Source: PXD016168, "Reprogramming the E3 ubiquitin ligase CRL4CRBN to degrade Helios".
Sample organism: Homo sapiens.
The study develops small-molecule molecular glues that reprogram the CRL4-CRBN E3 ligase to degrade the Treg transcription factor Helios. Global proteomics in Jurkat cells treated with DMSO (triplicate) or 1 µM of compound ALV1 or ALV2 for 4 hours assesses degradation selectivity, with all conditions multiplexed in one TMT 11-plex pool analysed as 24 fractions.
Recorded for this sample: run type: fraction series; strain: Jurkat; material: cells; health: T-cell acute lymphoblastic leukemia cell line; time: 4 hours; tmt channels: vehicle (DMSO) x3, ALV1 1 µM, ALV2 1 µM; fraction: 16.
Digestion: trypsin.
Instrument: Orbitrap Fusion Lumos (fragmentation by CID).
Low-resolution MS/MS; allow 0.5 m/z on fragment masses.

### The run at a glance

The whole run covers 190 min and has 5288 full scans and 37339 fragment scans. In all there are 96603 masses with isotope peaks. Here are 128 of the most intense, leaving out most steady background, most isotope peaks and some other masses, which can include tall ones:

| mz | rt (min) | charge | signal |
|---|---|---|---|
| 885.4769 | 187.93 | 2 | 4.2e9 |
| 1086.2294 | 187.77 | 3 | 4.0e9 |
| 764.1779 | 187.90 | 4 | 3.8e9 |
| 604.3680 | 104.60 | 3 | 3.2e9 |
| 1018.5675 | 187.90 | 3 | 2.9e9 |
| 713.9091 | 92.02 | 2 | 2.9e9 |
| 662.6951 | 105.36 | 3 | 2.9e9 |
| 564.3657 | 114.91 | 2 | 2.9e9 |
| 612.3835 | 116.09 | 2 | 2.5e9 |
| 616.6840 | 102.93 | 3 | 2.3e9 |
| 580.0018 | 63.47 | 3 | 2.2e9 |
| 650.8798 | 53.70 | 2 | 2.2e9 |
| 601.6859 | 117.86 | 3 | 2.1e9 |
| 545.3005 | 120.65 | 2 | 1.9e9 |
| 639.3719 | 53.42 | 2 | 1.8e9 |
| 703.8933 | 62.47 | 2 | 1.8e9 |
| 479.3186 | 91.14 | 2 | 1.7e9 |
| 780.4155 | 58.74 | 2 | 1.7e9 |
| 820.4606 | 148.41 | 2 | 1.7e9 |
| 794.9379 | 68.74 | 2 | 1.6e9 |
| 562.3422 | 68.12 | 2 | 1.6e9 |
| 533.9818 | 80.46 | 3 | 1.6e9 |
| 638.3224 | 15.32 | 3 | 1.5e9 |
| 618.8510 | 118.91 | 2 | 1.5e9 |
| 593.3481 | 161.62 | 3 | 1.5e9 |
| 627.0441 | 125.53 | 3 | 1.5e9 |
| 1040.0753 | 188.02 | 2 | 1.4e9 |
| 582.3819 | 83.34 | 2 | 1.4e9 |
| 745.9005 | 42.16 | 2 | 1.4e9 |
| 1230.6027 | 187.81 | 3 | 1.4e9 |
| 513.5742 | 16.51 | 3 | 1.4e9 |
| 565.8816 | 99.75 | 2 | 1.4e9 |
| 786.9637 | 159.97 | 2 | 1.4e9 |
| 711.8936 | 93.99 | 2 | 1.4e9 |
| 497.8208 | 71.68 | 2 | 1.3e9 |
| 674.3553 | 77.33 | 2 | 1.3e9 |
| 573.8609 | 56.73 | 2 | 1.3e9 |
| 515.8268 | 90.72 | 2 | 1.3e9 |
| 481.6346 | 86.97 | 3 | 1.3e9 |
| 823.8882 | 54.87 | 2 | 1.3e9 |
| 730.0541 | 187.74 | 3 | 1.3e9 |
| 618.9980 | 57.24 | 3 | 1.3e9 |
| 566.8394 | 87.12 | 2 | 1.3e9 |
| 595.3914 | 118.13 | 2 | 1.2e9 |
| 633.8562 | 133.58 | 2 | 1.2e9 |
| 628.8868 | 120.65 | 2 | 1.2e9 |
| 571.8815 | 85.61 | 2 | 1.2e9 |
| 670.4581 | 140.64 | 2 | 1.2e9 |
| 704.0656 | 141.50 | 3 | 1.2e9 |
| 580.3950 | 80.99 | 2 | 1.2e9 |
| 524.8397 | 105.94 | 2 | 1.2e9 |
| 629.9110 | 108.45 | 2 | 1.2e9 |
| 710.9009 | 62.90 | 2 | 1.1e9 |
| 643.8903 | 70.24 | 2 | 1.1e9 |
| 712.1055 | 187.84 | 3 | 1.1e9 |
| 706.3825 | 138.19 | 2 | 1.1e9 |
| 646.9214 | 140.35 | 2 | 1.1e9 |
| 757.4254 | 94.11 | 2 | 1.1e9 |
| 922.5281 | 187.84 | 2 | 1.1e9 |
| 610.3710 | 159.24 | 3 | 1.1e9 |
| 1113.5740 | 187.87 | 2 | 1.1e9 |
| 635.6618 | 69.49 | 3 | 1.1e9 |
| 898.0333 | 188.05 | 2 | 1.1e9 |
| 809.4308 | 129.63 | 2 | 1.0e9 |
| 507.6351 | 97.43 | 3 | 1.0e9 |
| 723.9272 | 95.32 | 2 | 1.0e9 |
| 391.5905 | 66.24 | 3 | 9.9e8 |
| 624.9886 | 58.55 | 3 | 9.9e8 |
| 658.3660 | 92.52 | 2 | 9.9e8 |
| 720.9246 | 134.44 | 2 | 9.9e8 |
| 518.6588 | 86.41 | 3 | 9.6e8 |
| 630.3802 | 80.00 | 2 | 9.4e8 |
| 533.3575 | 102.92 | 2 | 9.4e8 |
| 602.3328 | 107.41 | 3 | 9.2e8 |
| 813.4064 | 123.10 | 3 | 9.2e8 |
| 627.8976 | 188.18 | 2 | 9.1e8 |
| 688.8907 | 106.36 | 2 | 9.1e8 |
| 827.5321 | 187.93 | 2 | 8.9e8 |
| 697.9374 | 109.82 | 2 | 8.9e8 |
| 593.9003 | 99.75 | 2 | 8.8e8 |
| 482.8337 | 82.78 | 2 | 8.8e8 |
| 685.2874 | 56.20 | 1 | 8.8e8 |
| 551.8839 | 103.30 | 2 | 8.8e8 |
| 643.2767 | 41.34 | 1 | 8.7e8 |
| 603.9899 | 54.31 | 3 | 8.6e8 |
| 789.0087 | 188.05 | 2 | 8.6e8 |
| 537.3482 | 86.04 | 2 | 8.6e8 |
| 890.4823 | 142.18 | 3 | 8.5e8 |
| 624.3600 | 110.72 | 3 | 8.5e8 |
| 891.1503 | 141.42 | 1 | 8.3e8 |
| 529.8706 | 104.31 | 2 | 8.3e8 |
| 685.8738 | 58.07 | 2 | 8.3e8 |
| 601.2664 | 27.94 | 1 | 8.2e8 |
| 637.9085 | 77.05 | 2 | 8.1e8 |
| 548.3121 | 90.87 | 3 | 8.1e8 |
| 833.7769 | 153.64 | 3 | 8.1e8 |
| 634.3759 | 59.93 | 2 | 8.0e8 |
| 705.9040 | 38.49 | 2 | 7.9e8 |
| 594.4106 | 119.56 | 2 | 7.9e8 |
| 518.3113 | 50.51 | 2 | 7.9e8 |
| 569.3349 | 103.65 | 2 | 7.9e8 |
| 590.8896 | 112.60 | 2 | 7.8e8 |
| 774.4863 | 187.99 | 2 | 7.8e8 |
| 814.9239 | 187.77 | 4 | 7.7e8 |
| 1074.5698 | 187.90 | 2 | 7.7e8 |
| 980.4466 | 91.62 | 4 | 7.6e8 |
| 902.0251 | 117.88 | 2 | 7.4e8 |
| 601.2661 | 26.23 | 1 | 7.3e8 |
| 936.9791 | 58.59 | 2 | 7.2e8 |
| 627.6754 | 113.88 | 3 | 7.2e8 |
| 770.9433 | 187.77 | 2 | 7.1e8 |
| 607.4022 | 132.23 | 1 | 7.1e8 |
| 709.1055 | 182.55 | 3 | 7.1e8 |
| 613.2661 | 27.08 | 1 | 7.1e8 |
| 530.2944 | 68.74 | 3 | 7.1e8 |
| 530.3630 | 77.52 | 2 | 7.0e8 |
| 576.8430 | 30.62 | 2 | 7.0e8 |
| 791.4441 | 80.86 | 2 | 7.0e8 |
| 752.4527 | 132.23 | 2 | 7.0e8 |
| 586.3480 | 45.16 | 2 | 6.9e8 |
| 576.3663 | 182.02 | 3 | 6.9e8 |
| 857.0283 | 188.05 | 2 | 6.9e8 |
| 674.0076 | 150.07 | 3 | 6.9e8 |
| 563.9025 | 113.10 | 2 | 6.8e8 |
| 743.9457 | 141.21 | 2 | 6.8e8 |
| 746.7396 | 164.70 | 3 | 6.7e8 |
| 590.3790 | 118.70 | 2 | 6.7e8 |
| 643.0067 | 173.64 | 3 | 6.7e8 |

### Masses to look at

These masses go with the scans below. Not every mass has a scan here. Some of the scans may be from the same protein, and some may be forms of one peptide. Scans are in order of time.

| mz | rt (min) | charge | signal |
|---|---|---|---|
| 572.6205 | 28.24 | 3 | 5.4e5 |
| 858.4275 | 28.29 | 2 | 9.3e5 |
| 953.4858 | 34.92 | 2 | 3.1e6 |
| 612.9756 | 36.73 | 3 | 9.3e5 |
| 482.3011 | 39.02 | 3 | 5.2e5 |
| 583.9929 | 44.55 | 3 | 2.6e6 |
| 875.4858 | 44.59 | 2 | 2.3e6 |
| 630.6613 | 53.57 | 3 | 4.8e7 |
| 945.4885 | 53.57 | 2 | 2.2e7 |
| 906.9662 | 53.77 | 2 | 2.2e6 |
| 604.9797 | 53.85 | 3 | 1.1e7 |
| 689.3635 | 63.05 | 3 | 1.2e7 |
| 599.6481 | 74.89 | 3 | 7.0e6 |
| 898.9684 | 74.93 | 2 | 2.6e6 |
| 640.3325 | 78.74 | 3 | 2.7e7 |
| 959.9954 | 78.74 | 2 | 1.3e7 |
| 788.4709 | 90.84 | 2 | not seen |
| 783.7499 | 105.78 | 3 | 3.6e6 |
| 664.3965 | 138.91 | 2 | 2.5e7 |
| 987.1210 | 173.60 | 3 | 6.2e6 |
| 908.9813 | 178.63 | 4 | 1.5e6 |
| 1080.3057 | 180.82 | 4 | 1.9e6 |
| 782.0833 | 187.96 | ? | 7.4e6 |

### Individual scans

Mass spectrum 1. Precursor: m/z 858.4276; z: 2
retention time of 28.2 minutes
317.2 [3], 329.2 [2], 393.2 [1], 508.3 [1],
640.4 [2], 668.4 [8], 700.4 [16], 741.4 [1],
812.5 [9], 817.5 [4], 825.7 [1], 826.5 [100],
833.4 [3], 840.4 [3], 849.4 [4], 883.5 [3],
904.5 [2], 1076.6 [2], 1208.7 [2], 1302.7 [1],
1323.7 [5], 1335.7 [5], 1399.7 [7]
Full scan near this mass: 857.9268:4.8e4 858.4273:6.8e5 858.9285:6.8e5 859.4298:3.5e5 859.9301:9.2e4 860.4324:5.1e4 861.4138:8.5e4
Interpretation: (+229.16)-SPPETAAPVEDM(+15.99)AR
Chance of being right: 99%
Annotated peaks: 317.2 (b1), 393.2 (y3), 508.3 (y4), 640.4 (b4), 700.4 (y13^2), 741.4 (b5), 812.5 (b6), 833.4 (y7), 849.4 (precursor-H2O^2), 883.5 (b7), 1076.6 (y10), 1208.7 (b10), 1302.7 (y12), 1323.7 (b11), 1399.7 (y13)

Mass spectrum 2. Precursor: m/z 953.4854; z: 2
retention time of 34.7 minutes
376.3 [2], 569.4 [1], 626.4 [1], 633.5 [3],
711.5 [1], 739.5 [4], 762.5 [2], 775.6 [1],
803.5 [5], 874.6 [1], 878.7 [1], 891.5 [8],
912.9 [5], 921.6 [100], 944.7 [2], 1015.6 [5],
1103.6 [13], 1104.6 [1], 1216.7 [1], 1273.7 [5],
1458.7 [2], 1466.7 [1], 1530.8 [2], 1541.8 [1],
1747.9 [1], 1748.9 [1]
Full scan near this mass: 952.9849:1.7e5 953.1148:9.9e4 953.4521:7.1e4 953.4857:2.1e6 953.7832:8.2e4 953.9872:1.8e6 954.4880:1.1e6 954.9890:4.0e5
Interpretation: (+229.16)-AM(+15.99)GQGLPDEEQEK(+229.16)
Chance of being right: 99%
Annotated peaks: 376.3 (y1), 762.5 (y4), 803.5 (b6), 891.5 (y5), 944.7 (precursor-H2O^2), 1015.6 (b8), 1103.6 (y7), 1104.6 (y7 M+1), 1530.8 (b12)

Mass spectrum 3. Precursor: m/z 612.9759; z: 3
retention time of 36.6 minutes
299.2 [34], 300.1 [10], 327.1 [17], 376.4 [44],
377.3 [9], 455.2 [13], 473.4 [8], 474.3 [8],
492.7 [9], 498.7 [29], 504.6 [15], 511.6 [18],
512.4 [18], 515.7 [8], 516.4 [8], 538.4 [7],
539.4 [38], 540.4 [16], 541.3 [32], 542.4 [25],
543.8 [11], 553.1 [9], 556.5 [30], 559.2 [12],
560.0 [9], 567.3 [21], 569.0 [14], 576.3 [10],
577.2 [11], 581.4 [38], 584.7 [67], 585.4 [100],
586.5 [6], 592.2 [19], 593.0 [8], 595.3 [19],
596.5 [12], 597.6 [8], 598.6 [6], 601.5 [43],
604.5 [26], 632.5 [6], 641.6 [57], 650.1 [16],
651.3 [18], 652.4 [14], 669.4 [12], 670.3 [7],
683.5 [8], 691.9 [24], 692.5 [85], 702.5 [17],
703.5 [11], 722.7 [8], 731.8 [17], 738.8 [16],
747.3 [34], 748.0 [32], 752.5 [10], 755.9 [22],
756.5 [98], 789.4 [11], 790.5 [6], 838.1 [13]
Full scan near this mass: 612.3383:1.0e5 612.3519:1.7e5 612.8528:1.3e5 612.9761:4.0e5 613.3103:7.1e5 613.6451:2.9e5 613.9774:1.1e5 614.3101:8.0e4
Interpretation: YYQTIGNHASYYK(+229.16)
Chance of being right: 99%
Annotated peaks: 299.2 (a2), 327.1 (b2), 376.4 (y1), 377.3 (y1 M+1), 455.2 (b3), 538.4 (b4-H2O), 539.4 (y2), 540.4 (y2 M+1), 556.5 (b4 or y7^2), 584.7 (y8^2), 632.5 (y9-H2O^2), 641.6 (y9^2), 650.1 (b11^2), 669.4 (b5), 702.5 (y3), 731.8 (b12^2), 789.4 (y4), 790.5 (y4 M+1)

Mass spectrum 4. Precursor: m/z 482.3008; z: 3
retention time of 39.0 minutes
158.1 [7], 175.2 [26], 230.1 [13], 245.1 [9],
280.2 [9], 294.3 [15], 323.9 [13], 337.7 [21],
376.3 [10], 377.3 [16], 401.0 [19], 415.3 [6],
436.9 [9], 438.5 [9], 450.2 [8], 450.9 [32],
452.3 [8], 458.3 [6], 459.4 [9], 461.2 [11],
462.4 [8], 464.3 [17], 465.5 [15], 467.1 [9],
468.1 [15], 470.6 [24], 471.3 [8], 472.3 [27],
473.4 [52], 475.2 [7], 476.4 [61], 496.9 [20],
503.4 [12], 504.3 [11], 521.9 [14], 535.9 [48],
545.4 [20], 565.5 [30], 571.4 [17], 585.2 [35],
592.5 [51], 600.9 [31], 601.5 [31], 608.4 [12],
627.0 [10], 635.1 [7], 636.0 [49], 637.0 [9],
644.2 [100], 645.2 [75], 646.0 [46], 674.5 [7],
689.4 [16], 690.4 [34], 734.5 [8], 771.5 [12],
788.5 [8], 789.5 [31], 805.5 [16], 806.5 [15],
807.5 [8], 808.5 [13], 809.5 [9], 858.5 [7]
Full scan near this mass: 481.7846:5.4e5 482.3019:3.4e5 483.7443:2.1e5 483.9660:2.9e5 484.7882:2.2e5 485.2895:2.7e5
Interpretation: (+229.16)-K(+229.16)SPEGLISR
Chance of being right: 99%
Annotated peaks: 158.1 (y1-NH3), 175.2 (y1), 245.1 (y2-NH3 or y4^2), 294.3 (b1^2), 337.7 (y6^2 or b2^2), 450.9 (b4^2), 471.3 (y4-NH3), 476.4 (precursor-H2O^3), 535.9 (b6^2), 545.4 (y5), 592.5 (b7^2), 636.0 (b8^2), 771.5 (b3 or y7), 858.5 (y8)

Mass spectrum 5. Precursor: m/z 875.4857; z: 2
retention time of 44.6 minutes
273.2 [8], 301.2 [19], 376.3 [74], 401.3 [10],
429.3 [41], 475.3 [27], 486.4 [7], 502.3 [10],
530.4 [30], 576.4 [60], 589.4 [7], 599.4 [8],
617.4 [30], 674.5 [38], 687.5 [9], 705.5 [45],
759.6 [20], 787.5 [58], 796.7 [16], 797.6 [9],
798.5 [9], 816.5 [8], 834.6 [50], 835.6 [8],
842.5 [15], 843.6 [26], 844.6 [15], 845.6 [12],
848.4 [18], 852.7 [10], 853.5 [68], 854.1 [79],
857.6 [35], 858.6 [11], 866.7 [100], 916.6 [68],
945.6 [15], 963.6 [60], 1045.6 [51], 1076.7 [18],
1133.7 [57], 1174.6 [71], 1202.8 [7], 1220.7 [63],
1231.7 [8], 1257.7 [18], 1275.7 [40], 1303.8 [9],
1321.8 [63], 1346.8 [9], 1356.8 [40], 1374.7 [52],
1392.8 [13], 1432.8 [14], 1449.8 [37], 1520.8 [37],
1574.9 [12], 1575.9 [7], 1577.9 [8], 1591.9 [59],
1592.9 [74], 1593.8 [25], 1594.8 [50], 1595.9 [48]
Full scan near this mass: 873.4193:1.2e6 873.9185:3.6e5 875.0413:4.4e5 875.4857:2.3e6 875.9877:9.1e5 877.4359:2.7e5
Interpretation: (+229.16)-AQTSGIEEETVK(+229.16)
Chance of being right: 99%
Annotated peaks: 273.2 (a1), 301.2 (b1), 376.3 (y1), 401.3 (a2), 429.3 (b2), 475.3 (y2), 502.3 (a3), 530.4 (b3), 576.4 (y3), 589.4 (a4), 599.4 (b4-H2O), 617.4 (b4), 674.5 (b5), 687.5 (y4-H2O), 705.5 (y4), 759.6 (a6), 787.5 (b6), 816.5 (y5-H2O), 834.6 (y5), 835.6 (y5 M+1), 866.7 (precursor-H2O^2), 916.6 (b7), 945.6 (y6-H2O), 963.6 (y6), 1045.6 (b8), 1076.7 (y7), 1133.7 (y8), 1174.6 (b9), 1202.8 (y9-H2O), 1220.7 (y9), 1257.7 (b10-H2O), 1275.7 (b10), 1303.8 (y10-H2O), 1321.8 (y10), 1346.8 (a11), 1356.8 (b11-H2O), 1374.7 (b11), 1432.8 (y11-NH3), 1449.8 (y11)

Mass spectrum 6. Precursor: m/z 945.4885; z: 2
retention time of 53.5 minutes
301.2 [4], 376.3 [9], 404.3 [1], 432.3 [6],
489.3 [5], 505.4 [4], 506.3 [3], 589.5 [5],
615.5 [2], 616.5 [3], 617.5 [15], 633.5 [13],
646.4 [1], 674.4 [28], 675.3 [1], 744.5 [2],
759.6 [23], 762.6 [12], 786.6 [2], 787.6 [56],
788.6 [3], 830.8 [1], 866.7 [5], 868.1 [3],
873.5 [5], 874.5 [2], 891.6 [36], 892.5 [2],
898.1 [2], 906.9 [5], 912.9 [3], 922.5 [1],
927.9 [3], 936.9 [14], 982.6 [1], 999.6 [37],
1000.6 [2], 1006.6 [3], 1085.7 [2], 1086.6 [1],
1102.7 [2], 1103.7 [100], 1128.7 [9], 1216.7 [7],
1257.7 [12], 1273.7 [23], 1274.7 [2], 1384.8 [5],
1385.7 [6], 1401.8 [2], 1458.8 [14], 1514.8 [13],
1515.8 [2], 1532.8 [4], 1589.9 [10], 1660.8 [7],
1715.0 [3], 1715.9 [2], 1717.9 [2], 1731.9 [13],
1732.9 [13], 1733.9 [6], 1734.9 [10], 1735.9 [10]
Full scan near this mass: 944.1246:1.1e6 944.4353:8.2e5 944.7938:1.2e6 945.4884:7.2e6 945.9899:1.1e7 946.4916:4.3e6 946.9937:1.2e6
Against scan 2, this peptide measures about 15.99 Da lighter. Recurring here: that scan's y1, y4, y5 and y7. Moved by the same mass: that scan's b6 to 787.6, b8 to 999.6, b12 to 1514.8.
Interpretation: (+229.16)-AMGQGLPDEEQEK(+229.16)
Chance of being right: 99%
Annotated peaks: 301.2 (b1), 376.3 (y1), 404.3 (a2), 432.3 (b2), 489.3 (b3), 505.4 (y2), 589.5 (a4), 615.5 (y3-H2O), 616.5 (y3-NH3), 617.5 (b4), 633.5 (y3), 674.4 (b5), 675.3 (b5 M+1), 744.5 (y4-H2O), 759.6 (a6), 762.6 (y4), 787.6 (b6), 788.6 (b6 M+1), 873.5 (y5-H2O), 891.6 (y5), 892.5 (y5 M+1), 936.9 (precursor-H2O^2), 982.6 (b8-NH3), 999.6 (b8), 1000.6 (b8 M+1), 1006.6 (y6), 1085.7 (y7-H2O), 1103.7 (y7), 1128.7 (b9), 1216.7 (y8), 1257.7 (b10), 1273.7 (y9), 1274.7 (y9 M+1), 1384.8 (y10-NH3), 1385.7 (b11), 1458.8 (y11), 1514.8 (b12), 1515.8 (b12 M+1), 1589.9 (y12)

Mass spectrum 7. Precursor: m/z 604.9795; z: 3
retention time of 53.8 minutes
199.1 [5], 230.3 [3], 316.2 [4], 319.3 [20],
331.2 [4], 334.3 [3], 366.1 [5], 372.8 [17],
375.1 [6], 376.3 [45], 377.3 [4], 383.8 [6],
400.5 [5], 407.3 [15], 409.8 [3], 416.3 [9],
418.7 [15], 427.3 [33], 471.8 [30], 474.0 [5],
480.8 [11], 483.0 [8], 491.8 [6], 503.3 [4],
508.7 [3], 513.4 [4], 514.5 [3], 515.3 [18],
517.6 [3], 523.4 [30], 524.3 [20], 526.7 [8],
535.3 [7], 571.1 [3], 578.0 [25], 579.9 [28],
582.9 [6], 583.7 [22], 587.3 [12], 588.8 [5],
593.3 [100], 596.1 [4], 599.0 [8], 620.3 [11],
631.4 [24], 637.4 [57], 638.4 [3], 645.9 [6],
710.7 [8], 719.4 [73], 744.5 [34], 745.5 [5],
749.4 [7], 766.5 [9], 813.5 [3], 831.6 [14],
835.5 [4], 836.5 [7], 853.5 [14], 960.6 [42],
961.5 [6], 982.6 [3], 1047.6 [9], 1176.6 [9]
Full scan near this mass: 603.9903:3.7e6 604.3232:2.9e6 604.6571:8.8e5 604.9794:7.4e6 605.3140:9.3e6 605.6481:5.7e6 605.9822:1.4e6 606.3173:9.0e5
Interpretation: (+229.16)-C(+57.02)LQLSESENM(+15.99)K(+229.16)
Chance of being right: 99%
Annotated peaks: 319.3 (y3^2), 372.8 (b4^2), 376.3 (y1), 377.3 (y1 M+1), 383.8 (y4^2), 407.3 (b5-H2O^2), 416.3 (b5^2), 427.3 (y5^2), 471.8 (b6-H2O^2), 480.8 (b6^2), 491.8 (y6^2), 503.3 (b2), 515.3 (b7-H2O^2), 523.4 (y2), 535.3 (y7^2), 579.9 (b8-H2O^2), 582.9 (y8-H2O^2), 588.8 (b8^2), 599.0 (precursor-H2O^3), 620.3 (y3-NH3), 631.4 (b3), 637.4 (y3), 638.4 (y3 M+1), 645.9 (b9^2), 719.4 (b10^2), 744.5 (b4), 745.5 (b4 M+1), 749.4 (y4-NH3), 766.5 (y4), 813.5 (b5-H2O), 831.6 (b5), 835.5 (y5-H2O), 836.5 (y5-NH3), 853.5 (y5), 960.6 (b6), 961.5 (b6 M+1), 982.6 (y6), 1047.6 (b7), 1176.6 (b8)

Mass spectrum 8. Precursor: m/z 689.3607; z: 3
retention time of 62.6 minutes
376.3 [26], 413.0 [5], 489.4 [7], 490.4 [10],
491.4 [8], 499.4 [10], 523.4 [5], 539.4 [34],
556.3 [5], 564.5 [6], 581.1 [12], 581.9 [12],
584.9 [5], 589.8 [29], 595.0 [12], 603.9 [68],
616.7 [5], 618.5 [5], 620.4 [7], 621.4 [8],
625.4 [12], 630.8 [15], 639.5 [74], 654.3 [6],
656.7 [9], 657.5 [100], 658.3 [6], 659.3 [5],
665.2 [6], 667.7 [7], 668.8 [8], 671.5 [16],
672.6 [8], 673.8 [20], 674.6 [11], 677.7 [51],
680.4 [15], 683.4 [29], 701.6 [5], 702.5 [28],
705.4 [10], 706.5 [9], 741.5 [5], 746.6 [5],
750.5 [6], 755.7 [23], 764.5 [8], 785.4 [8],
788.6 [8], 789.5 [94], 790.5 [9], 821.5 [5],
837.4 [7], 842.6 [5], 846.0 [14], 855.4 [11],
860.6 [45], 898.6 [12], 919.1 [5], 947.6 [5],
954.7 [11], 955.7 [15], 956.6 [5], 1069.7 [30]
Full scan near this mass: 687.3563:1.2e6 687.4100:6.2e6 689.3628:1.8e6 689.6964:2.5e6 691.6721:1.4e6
Against scan 3, the neutral mass is about 229.15 Da heavier. Recurring here: that scan's y1, y2, y3, y4 and y8^2. Moved by the same mass, divided by the ion's charge: scan 3's b5 to 898.6, b11^2 to 764.5, b12^2 to 846.0.
Interpretation: (+229.16)-YYQTIGNHASYYK(+229.16)
Chance of being right: 99%
Annotated peaks: 376.3 (y1), 490.4 (y6-H2O^2), 499.4 (y6^2), 539.4 (y2), 584.9 (y8^2), 595.0 (b8-H2O^2), 603.9 (b8^2), 639.5 (b9^2), 702.5 (y3), 764.5 (b11^2), 785.4 (b4), 789.5 (y4), 790.5 (y4 M+1), 842.6 (y5-H2O), 846.0 (b12^2), 860.6 (y5), 898.6 (b5), 955.7 (b6), 956.6 (b6 M+1), 1069.7 (b7)

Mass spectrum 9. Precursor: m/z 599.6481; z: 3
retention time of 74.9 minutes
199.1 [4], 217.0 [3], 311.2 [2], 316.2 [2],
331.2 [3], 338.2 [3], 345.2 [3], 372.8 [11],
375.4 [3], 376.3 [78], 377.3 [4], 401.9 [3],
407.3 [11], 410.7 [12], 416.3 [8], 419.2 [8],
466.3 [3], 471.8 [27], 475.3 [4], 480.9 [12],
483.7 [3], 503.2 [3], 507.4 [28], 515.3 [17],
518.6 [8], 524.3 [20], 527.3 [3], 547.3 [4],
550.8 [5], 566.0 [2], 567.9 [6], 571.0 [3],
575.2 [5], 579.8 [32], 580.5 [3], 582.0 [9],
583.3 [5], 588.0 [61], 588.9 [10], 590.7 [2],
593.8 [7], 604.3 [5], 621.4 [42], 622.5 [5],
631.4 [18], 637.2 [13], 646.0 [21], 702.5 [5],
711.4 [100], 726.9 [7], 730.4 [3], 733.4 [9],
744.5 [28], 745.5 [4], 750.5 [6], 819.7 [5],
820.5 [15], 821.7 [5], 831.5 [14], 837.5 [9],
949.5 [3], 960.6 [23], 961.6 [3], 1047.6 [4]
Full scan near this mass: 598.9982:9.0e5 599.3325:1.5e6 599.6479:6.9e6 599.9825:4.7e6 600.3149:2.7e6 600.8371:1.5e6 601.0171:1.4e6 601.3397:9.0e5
Compared with scan 7, this peptide measures about 15.99 Da lighter. Shared peaks include that scan's b4^2, b5, b5^2, b6, b6^2, b7, b9^2 and y1. Shifted by that mass, divided by the ion's charge: that scan's b10^2 to 711.4, y2 to 507.4, y3 to 621.4, y3^2 to 311.2, y4 to 750.5.
Interpretation: (+229.16)-C(+57.02)LQLSESENMK(+229.16)
Chance of being right: 99%
Annotated peaks: 311.2 (y3^2), 372.8 (b4^2), 376.3 (y1), 377.3 (y1 M+1), 407.3 (b5-H2O^2), 416.3 (b5^2), 419.2 (y5^2), 471.8 (b6-H2O^2), 480.9 (b6^2), 483.7 (y6^2), 507.4 (y2), 515.3 (b7-H2O^2), 524.3 (b7^2), 527.3 (y7^2), 579.8 (b8-H2O^2), 621.4 (y3), 622.5 (y3 M+1), 631.4 (b3), 646.0 (b9^2), 711.4 (b10^2), 733.4 (y4-NH3), 744.5 (b4), 745.5 (b4 M+1), 750.5 (y4), 820.5 (y5-NH3), 831.5 (b5), 837.5 (y5), 949.5 (y6-NH3), 960.6 (b6), 961.6 (b6 M+1), 1047.6 (b7)

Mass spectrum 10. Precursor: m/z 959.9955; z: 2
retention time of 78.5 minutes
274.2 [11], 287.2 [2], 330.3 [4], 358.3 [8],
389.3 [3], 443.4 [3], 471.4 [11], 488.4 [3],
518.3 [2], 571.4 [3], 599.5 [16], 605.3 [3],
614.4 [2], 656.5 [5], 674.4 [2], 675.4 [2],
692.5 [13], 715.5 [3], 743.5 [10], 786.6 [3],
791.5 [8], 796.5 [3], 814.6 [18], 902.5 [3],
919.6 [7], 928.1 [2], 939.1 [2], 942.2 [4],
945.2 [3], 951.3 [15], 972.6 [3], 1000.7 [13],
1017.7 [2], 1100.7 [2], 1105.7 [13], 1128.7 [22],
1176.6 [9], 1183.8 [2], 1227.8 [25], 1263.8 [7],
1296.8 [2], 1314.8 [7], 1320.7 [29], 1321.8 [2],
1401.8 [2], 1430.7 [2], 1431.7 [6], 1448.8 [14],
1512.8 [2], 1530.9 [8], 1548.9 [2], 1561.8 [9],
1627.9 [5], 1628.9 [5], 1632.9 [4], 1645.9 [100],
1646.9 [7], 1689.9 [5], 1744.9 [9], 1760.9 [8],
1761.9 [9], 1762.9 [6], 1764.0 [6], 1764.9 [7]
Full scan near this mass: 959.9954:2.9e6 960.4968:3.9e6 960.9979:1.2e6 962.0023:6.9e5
Interpretation: (+229.16)-GALQGSAWQVSSEDVR
Chance of being right: 99%
Annotated peaks: 274.2 (y2), 287.2 (b1), 330.3 (a2), 358.3 (b2), 389.3 (y3), 443.4 (a3), 471.4 (b3), 518.3 (y4), 571.4 (a4), 599.5 (b4), 605.3 (y5), 656.5 (b5), 674.4 (y6-H2O), 692.5 (y6), 715.5 (a6), 743.5 (b6), 786.6 (a7), 791.5 (y7), 796.5 (b7-H2O), 814.6 (b7), 902.5 (y8-NH3), 919.6 (y8), 951.3 (precursor-H2O^2), 972.6 (a8), 1000.7 (b8), 1100.7 (a9), 1105.7 (y9), 1128.7 (b9), 1176.6 (y10), 1227.8 (b10), 1263.8 (y11), 1296.8 (b11-H2O), 1314.8 (b11), 1320.7 (y12), 1321.8 (y12 M+1), 1401.8 (b12), 1430.7 (y13-H2O), 1431.7 (y13-NH3), 1448.8 (y13), 1512.8 (b13-H2O), 1530.9 (b13), 1561.8 (y14), 1627.9 (b14-H2O), 1632.9 (y15), 1645.9 (b14), 1646.9 (b14 M+1), 1744.9 (b15)

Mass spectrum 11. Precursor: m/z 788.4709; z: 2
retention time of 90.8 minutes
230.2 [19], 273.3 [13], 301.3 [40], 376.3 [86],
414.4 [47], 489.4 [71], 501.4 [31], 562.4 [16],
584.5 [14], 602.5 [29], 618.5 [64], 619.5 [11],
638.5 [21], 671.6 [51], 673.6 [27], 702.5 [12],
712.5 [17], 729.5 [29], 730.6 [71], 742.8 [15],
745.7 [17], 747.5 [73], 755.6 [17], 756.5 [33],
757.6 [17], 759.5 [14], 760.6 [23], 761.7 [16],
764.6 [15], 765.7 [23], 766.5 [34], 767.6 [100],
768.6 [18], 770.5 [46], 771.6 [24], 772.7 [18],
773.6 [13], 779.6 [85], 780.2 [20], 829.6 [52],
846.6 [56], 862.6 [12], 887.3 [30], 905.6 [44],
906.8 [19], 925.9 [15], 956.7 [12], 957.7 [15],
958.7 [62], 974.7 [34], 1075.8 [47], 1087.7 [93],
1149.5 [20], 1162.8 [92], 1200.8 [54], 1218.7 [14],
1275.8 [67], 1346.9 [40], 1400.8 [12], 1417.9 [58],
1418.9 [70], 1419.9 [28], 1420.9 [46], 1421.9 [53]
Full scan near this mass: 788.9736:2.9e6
Interpretation: (+229.16)-ALSTQVEELK(+229.16)
Chance of being right: 99%
Annotated peaks: 273.3 (a1), 301.3 (b1), 376.3 (y1), 414.4 (b2), 489.4 (y2), 501.4 (b3), 584.5 (b4-H2O), 602.5 (b4), 618.5 (y3), 619.5 (y3 M+1), 638.5 (y9^2), 702.5 (a5), 712.5 (b5-H2O), 729.5 (y4-H2O), 730.6 (b5), 747.5 (y4), 779.6 (precursor-H2O^2), 829.6 (b6), 846.6 (y5), 956.7 (y6-H2O), 957.7 (y6-NH3), 958.7 (b7), 974.7 (y6), 1075.8 (y7), 1087.7 (b8), 1162.8 (y8), 1200.8 (b9), 1275.8 (y9)

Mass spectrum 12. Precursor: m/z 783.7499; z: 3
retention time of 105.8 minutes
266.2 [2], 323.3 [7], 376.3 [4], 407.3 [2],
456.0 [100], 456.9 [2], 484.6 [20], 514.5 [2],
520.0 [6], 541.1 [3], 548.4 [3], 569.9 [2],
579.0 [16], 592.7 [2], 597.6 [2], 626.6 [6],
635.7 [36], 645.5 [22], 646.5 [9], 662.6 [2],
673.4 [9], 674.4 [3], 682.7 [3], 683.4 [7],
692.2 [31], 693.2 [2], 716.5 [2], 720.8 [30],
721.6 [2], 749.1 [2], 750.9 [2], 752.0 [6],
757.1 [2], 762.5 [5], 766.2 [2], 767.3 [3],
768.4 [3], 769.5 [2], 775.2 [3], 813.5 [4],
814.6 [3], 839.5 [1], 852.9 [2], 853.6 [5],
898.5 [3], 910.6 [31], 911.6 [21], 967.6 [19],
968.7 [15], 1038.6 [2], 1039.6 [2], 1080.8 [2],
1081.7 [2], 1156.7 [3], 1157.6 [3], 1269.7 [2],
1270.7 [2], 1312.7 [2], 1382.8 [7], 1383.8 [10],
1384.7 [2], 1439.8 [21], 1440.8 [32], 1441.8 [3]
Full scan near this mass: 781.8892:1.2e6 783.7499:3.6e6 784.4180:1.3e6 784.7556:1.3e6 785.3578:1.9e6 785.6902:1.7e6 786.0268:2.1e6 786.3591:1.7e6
Interpretation: (+229.16)-GGAEEPGAEELLGPPAPGDK(+229.16)
Chance of being right: 99%
Annotated peaks: 323.3 (y4^2), 376.3 (y1), 456.0 (y7^2), 484.6 (y8^2), 541.1 (y9^2), 548.4 (y3), 579.0 (b10^2), 597.6 (y10^2), 635.7 (b11^2), 645.5 (y4), 646.5 (y4 M+1), 673.4 (b5), 674.4 (b5 M+1), 692.2 (b12^2), 716.5 (y5), 720.8 (b13^2), 813.5 (y6), 898.5 (b8), 910.6 (y7), 911.6 (y7 M+1), 967.6 (y8), 968.7 (y8 M+1), 1156.7 (b10), 1269.7 (b11), 1382.8 (b12), 1439.8 (b13)

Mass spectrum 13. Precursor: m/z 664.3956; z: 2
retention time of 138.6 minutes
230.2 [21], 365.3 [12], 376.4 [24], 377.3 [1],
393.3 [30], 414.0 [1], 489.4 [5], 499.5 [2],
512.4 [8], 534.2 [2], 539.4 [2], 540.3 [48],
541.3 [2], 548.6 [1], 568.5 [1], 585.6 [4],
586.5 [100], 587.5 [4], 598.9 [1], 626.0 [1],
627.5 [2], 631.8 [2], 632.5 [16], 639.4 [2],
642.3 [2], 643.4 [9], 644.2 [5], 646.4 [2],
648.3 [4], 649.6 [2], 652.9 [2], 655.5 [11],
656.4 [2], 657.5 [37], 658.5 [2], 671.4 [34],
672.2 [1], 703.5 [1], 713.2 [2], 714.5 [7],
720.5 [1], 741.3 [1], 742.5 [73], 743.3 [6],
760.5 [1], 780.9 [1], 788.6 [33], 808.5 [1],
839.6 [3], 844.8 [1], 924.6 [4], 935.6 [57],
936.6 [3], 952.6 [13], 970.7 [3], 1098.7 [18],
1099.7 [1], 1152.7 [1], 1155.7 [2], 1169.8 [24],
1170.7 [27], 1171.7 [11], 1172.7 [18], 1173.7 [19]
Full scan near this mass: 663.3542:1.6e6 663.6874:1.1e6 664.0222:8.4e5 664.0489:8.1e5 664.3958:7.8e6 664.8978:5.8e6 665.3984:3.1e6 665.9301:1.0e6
Interpretation: (+229.16)-YFMAPLK(+229.16)
Chance of being right: 99%
Annotated peaks: 365.3 (a1), 376.4 (y1), 377.3 (y1 M+1), 393.3 (b1), 489.4 (y2), 512.4 (a2), 540.3 (b2), 541.3 (b2 M+1), 586.5 (y3), 587.5 (y3 M+1), 643.4 (a3), 655.5 (precursor-H2O^2), 657.5 (y4), 658.5 (y4 M+1), 671.4 (b3), 672.2 (b3 M+1), 714.5 (a4), 742.5 (b4), 788.6 (y5), 839.6 (b5), 924.6 (a6), 935.6 (y6), 936.6 (y6 M+1), 952.6 (b6)

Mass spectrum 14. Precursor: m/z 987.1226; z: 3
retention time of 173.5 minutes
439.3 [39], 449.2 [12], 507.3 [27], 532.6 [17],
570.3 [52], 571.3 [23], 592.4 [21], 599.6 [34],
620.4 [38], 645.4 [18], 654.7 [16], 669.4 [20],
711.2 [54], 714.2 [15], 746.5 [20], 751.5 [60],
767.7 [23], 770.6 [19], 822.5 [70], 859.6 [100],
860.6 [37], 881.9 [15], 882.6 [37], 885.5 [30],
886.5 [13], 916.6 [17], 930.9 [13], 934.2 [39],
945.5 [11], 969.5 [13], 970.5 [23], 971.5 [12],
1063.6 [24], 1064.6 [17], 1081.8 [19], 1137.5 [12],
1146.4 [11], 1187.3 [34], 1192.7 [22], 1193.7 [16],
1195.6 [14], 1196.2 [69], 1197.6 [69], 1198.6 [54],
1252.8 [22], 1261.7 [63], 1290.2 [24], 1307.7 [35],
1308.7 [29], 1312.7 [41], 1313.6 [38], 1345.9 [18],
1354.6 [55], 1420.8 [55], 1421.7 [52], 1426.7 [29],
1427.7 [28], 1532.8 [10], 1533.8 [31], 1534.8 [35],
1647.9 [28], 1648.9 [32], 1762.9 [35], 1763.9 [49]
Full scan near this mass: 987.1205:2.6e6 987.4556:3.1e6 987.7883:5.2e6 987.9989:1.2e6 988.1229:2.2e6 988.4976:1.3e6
Interpretation: (+229.16)-GNDETIGFEDILNDPSQSEVMGEPH
Chance of being right: 99%
Annotated peaks: 439.3 (y4), 507.3 (y9^2), 532.6 (b8^2), 570.3 (y5), 571.3 (y5 M+1), 599.6 (y11^2), 645.4 (b4), 669.4 (y6), 714.2 (y13^2), 746.5 (b5), 767.7 (b12^2), 770.6 (y14^2), 859.6 (b6), 860.6 (b6 M+1), 881.9 (b14^2), 885.5 (y8), 886.5 (y8 M+1), 916.6 (b7), 930.9 (b15^2), 1063.6 (b8), 1064.6 (b8 M+1), 1081.8 (b18^2), 1146.4 (b19^2), 1192.7 (b9), 1193.7 (b9 M+1), 1195.6 (b20^2), 1197.6 (y11), 1198.6 (y11 M+1), 1307.7 (b10), 1308.7 (b10 M+1), 1312.7 (y12), 1313.6 (y12 M+1), 1420.8 (b11), 1421.7 (b11 M+1), 1426.7 (y13), 1427.7 (y13 M+1), 1533.8 (b12), 1534.8 (b12 M+1), 1647.9 (b13), 1648.9 (b13 M+1), 1762.9 (b14)

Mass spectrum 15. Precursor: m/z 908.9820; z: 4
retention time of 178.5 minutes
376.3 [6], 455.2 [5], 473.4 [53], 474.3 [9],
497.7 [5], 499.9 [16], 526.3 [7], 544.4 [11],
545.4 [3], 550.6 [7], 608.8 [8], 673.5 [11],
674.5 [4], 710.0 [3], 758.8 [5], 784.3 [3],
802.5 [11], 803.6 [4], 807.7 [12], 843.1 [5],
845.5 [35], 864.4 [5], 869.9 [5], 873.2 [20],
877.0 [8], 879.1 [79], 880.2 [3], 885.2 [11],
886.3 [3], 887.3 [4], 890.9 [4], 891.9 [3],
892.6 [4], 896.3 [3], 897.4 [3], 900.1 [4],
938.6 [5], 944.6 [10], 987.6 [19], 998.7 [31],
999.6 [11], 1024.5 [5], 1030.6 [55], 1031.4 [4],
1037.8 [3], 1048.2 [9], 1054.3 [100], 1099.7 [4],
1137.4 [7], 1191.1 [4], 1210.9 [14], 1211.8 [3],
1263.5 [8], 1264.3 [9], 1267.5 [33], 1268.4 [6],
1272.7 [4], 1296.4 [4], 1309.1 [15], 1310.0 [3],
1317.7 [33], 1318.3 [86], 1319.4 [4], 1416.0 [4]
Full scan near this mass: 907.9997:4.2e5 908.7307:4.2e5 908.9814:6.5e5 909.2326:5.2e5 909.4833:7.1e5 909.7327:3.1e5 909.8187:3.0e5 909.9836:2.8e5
Interpretation: no confident match

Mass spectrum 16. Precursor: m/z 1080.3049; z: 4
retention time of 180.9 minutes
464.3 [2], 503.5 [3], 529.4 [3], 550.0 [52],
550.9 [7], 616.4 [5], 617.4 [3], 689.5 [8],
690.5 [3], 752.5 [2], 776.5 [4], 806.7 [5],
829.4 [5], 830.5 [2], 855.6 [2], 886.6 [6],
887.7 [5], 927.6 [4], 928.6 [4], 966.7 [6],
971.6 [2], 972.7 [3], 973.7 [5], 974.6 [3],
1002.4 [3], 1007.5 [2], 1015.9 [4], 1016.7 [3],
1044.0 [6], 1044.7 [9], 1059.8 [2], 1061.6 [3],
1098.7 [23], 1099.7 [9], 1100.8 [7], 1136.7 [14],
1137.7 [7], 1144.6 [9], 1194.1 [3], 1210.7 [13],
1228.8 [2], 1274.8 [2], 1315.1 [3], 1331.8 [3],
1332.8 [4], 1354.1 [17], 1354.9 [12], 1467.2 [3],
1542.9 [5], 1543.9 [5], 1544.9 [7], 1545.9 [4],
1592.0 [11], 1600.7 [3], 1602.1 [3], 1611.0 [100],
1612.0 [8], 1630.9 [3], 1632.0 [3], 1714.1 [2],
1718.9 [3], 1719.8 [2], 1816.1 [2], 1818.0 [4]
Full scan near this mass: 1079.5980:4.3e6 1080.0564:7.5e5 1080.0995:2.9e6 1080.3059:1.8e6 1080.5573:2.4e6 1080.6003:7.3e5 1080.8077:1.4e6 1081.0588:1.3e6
Interpretation: (+229.16)-SC(+57.02)SSISTALPQVNEDLVSLPHQ(+0.98)LPEASEPPQSPSEK(+229.16)
Chance of being right: 40%
Runners-up: (+229.16)-SC(+57.02)SSISTALPQVNEDLVSLPHQLPEASEPPQSPSEK(+229.16) via the M+1 peak (prob. 30%); (+229.16)-SC(+57.02)SSISTALPQVN(+0.98)EDLVSLPHQLPEASEPPQSPSEK(+229.16) (prob. 5%); something else (prob. 25%)
Annotated peaks (first sequence): 550.0 (y8^2), 689.5 (y4), 690.5 (y4 M+1), 776.5 (y5), 886.6 (y6-H2O), 927.6 (y15^2), 1044.7 (y17^2), 1059.8 (b18^2), 1098.7 (y8), 1099.7 (y8 M+1), 1136.7 (b9), 1137.7 (b9 M+1), 1144.6 (y19^2), 1210.7 (y9-NH3), 1354.1 (b23^2), 1592.0 (y27^2), 1611.0 (b28^2)

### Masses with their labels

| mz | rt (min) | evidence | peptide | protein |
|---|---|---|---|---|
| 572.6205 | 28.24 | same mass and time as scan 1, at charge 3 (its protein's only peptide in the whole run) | (+229.16)-SPPETAAPVEDM(+15.99)AR | BARGIN (or a close relative) (rests on one peptide) |
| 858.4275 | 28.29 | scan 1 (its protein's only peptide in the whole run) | (+229.16)-SPPETAAPVEDM(+15.99)AR | BARGIN (or a close relative) (rests on one peptide) |
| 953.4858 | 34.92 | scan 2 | (+229.16)-AM(+15.99)GQGLPDEEQEK(+229.16) | LAS1L |
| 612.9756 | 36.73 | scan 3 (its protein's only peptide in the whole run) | YYQTIGNHASYYK(+229.16) | PSMD13 (rests on one peptide) |
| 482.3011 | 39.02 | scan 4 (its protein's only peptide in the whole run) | (+229.16)-K(+229.16)SPEGLISR | USP36 (rests on one peptide) |
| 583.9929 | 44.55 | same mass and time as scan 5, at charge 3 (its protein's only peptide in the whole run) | (+229.16)-AQTSGIEEETVK(+229.16) | MLLT10 (rests on one peptide) |
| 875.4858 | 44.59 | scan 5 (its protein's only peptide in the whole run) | (+229.16)-AQTSGIEEETVK(+229.16) | MLLT10 (rests on one peptide) |
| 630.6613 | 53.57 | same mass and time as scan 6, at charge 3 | (+229.16)-AMGQGLPDEEQEK(+229.16) | LAS1L |
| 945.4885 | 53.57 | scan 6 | (+229.16)-AMGQGLPDEEQEK(+229.16) | LAS1L |
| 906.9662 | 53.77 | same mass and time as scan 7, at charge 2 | (+229.16)-C(+57.02)LQLSESENM(+15.99)K(+229.16) | SPDL1 |
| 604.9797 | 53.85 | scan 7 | (+229.16)-C(+57.02)LQLSESENM(+15.99)K(+229.16) | SPDL1 |
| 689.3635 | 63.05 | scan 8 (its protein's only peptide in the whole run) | (+229.16)-YYQTIGNHASYYK(+229.16) | PSMD13 (rests on one peptide) |
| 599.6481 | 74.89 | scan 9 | (+229.16)-C(+57.02)LQLSESENMK(+229.16) | SPDL1 |
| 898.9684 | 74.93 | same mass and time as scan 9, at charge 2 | (+229.16)-C(+57.02)LQLSESENMK(+229.16) | SPDL1 |
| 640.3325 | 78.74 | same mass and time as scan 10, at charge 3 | (+229.16)-GALQGSAWQVSSEDVR | LAS1L |
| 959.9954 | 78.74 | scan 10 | (+229.16)-GALQGSAWQVSSEDVR | LAS1L |
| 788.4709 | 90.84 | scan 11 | (+229.16)-ALSTQVEELK(+229.16) | CCDC186 |
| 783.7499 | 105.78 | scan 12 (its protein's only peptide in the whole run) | (+229.16)-GGAEEPGAEELLGPPAPGDK(+229.16) | MNX1 (rests on one peptide) |
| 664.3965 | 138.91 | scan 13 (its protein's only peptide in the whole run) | (+229.16)-YFMAPLK(+229.16) | VAV3 (rests on one peptide) |
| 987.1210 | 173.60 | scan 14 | (+229.16)-GNDETIGFEDILNDPSQSEVMGEPH | POMP |
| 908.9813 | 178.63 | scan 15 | no label | - |
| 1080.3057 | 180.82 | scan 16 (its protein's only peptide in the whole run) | (+229.16)-SC(+57.02)SSISTALPQVNEDLVSLPHQ(+0.98)LPEASEPPQSPSEK(+229.16) (only a guess) | USP36, if the peptide is right (rests on one peptide) |
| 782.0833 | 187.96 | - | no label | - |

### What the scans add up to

- Scans 2, 6 and 10: 2 peptides of Ribosomal biogenesis protein LAS1L (LAS1L, Q9Y4W2). These scans cover residues 487-499 and 631-646 of its 734 residues.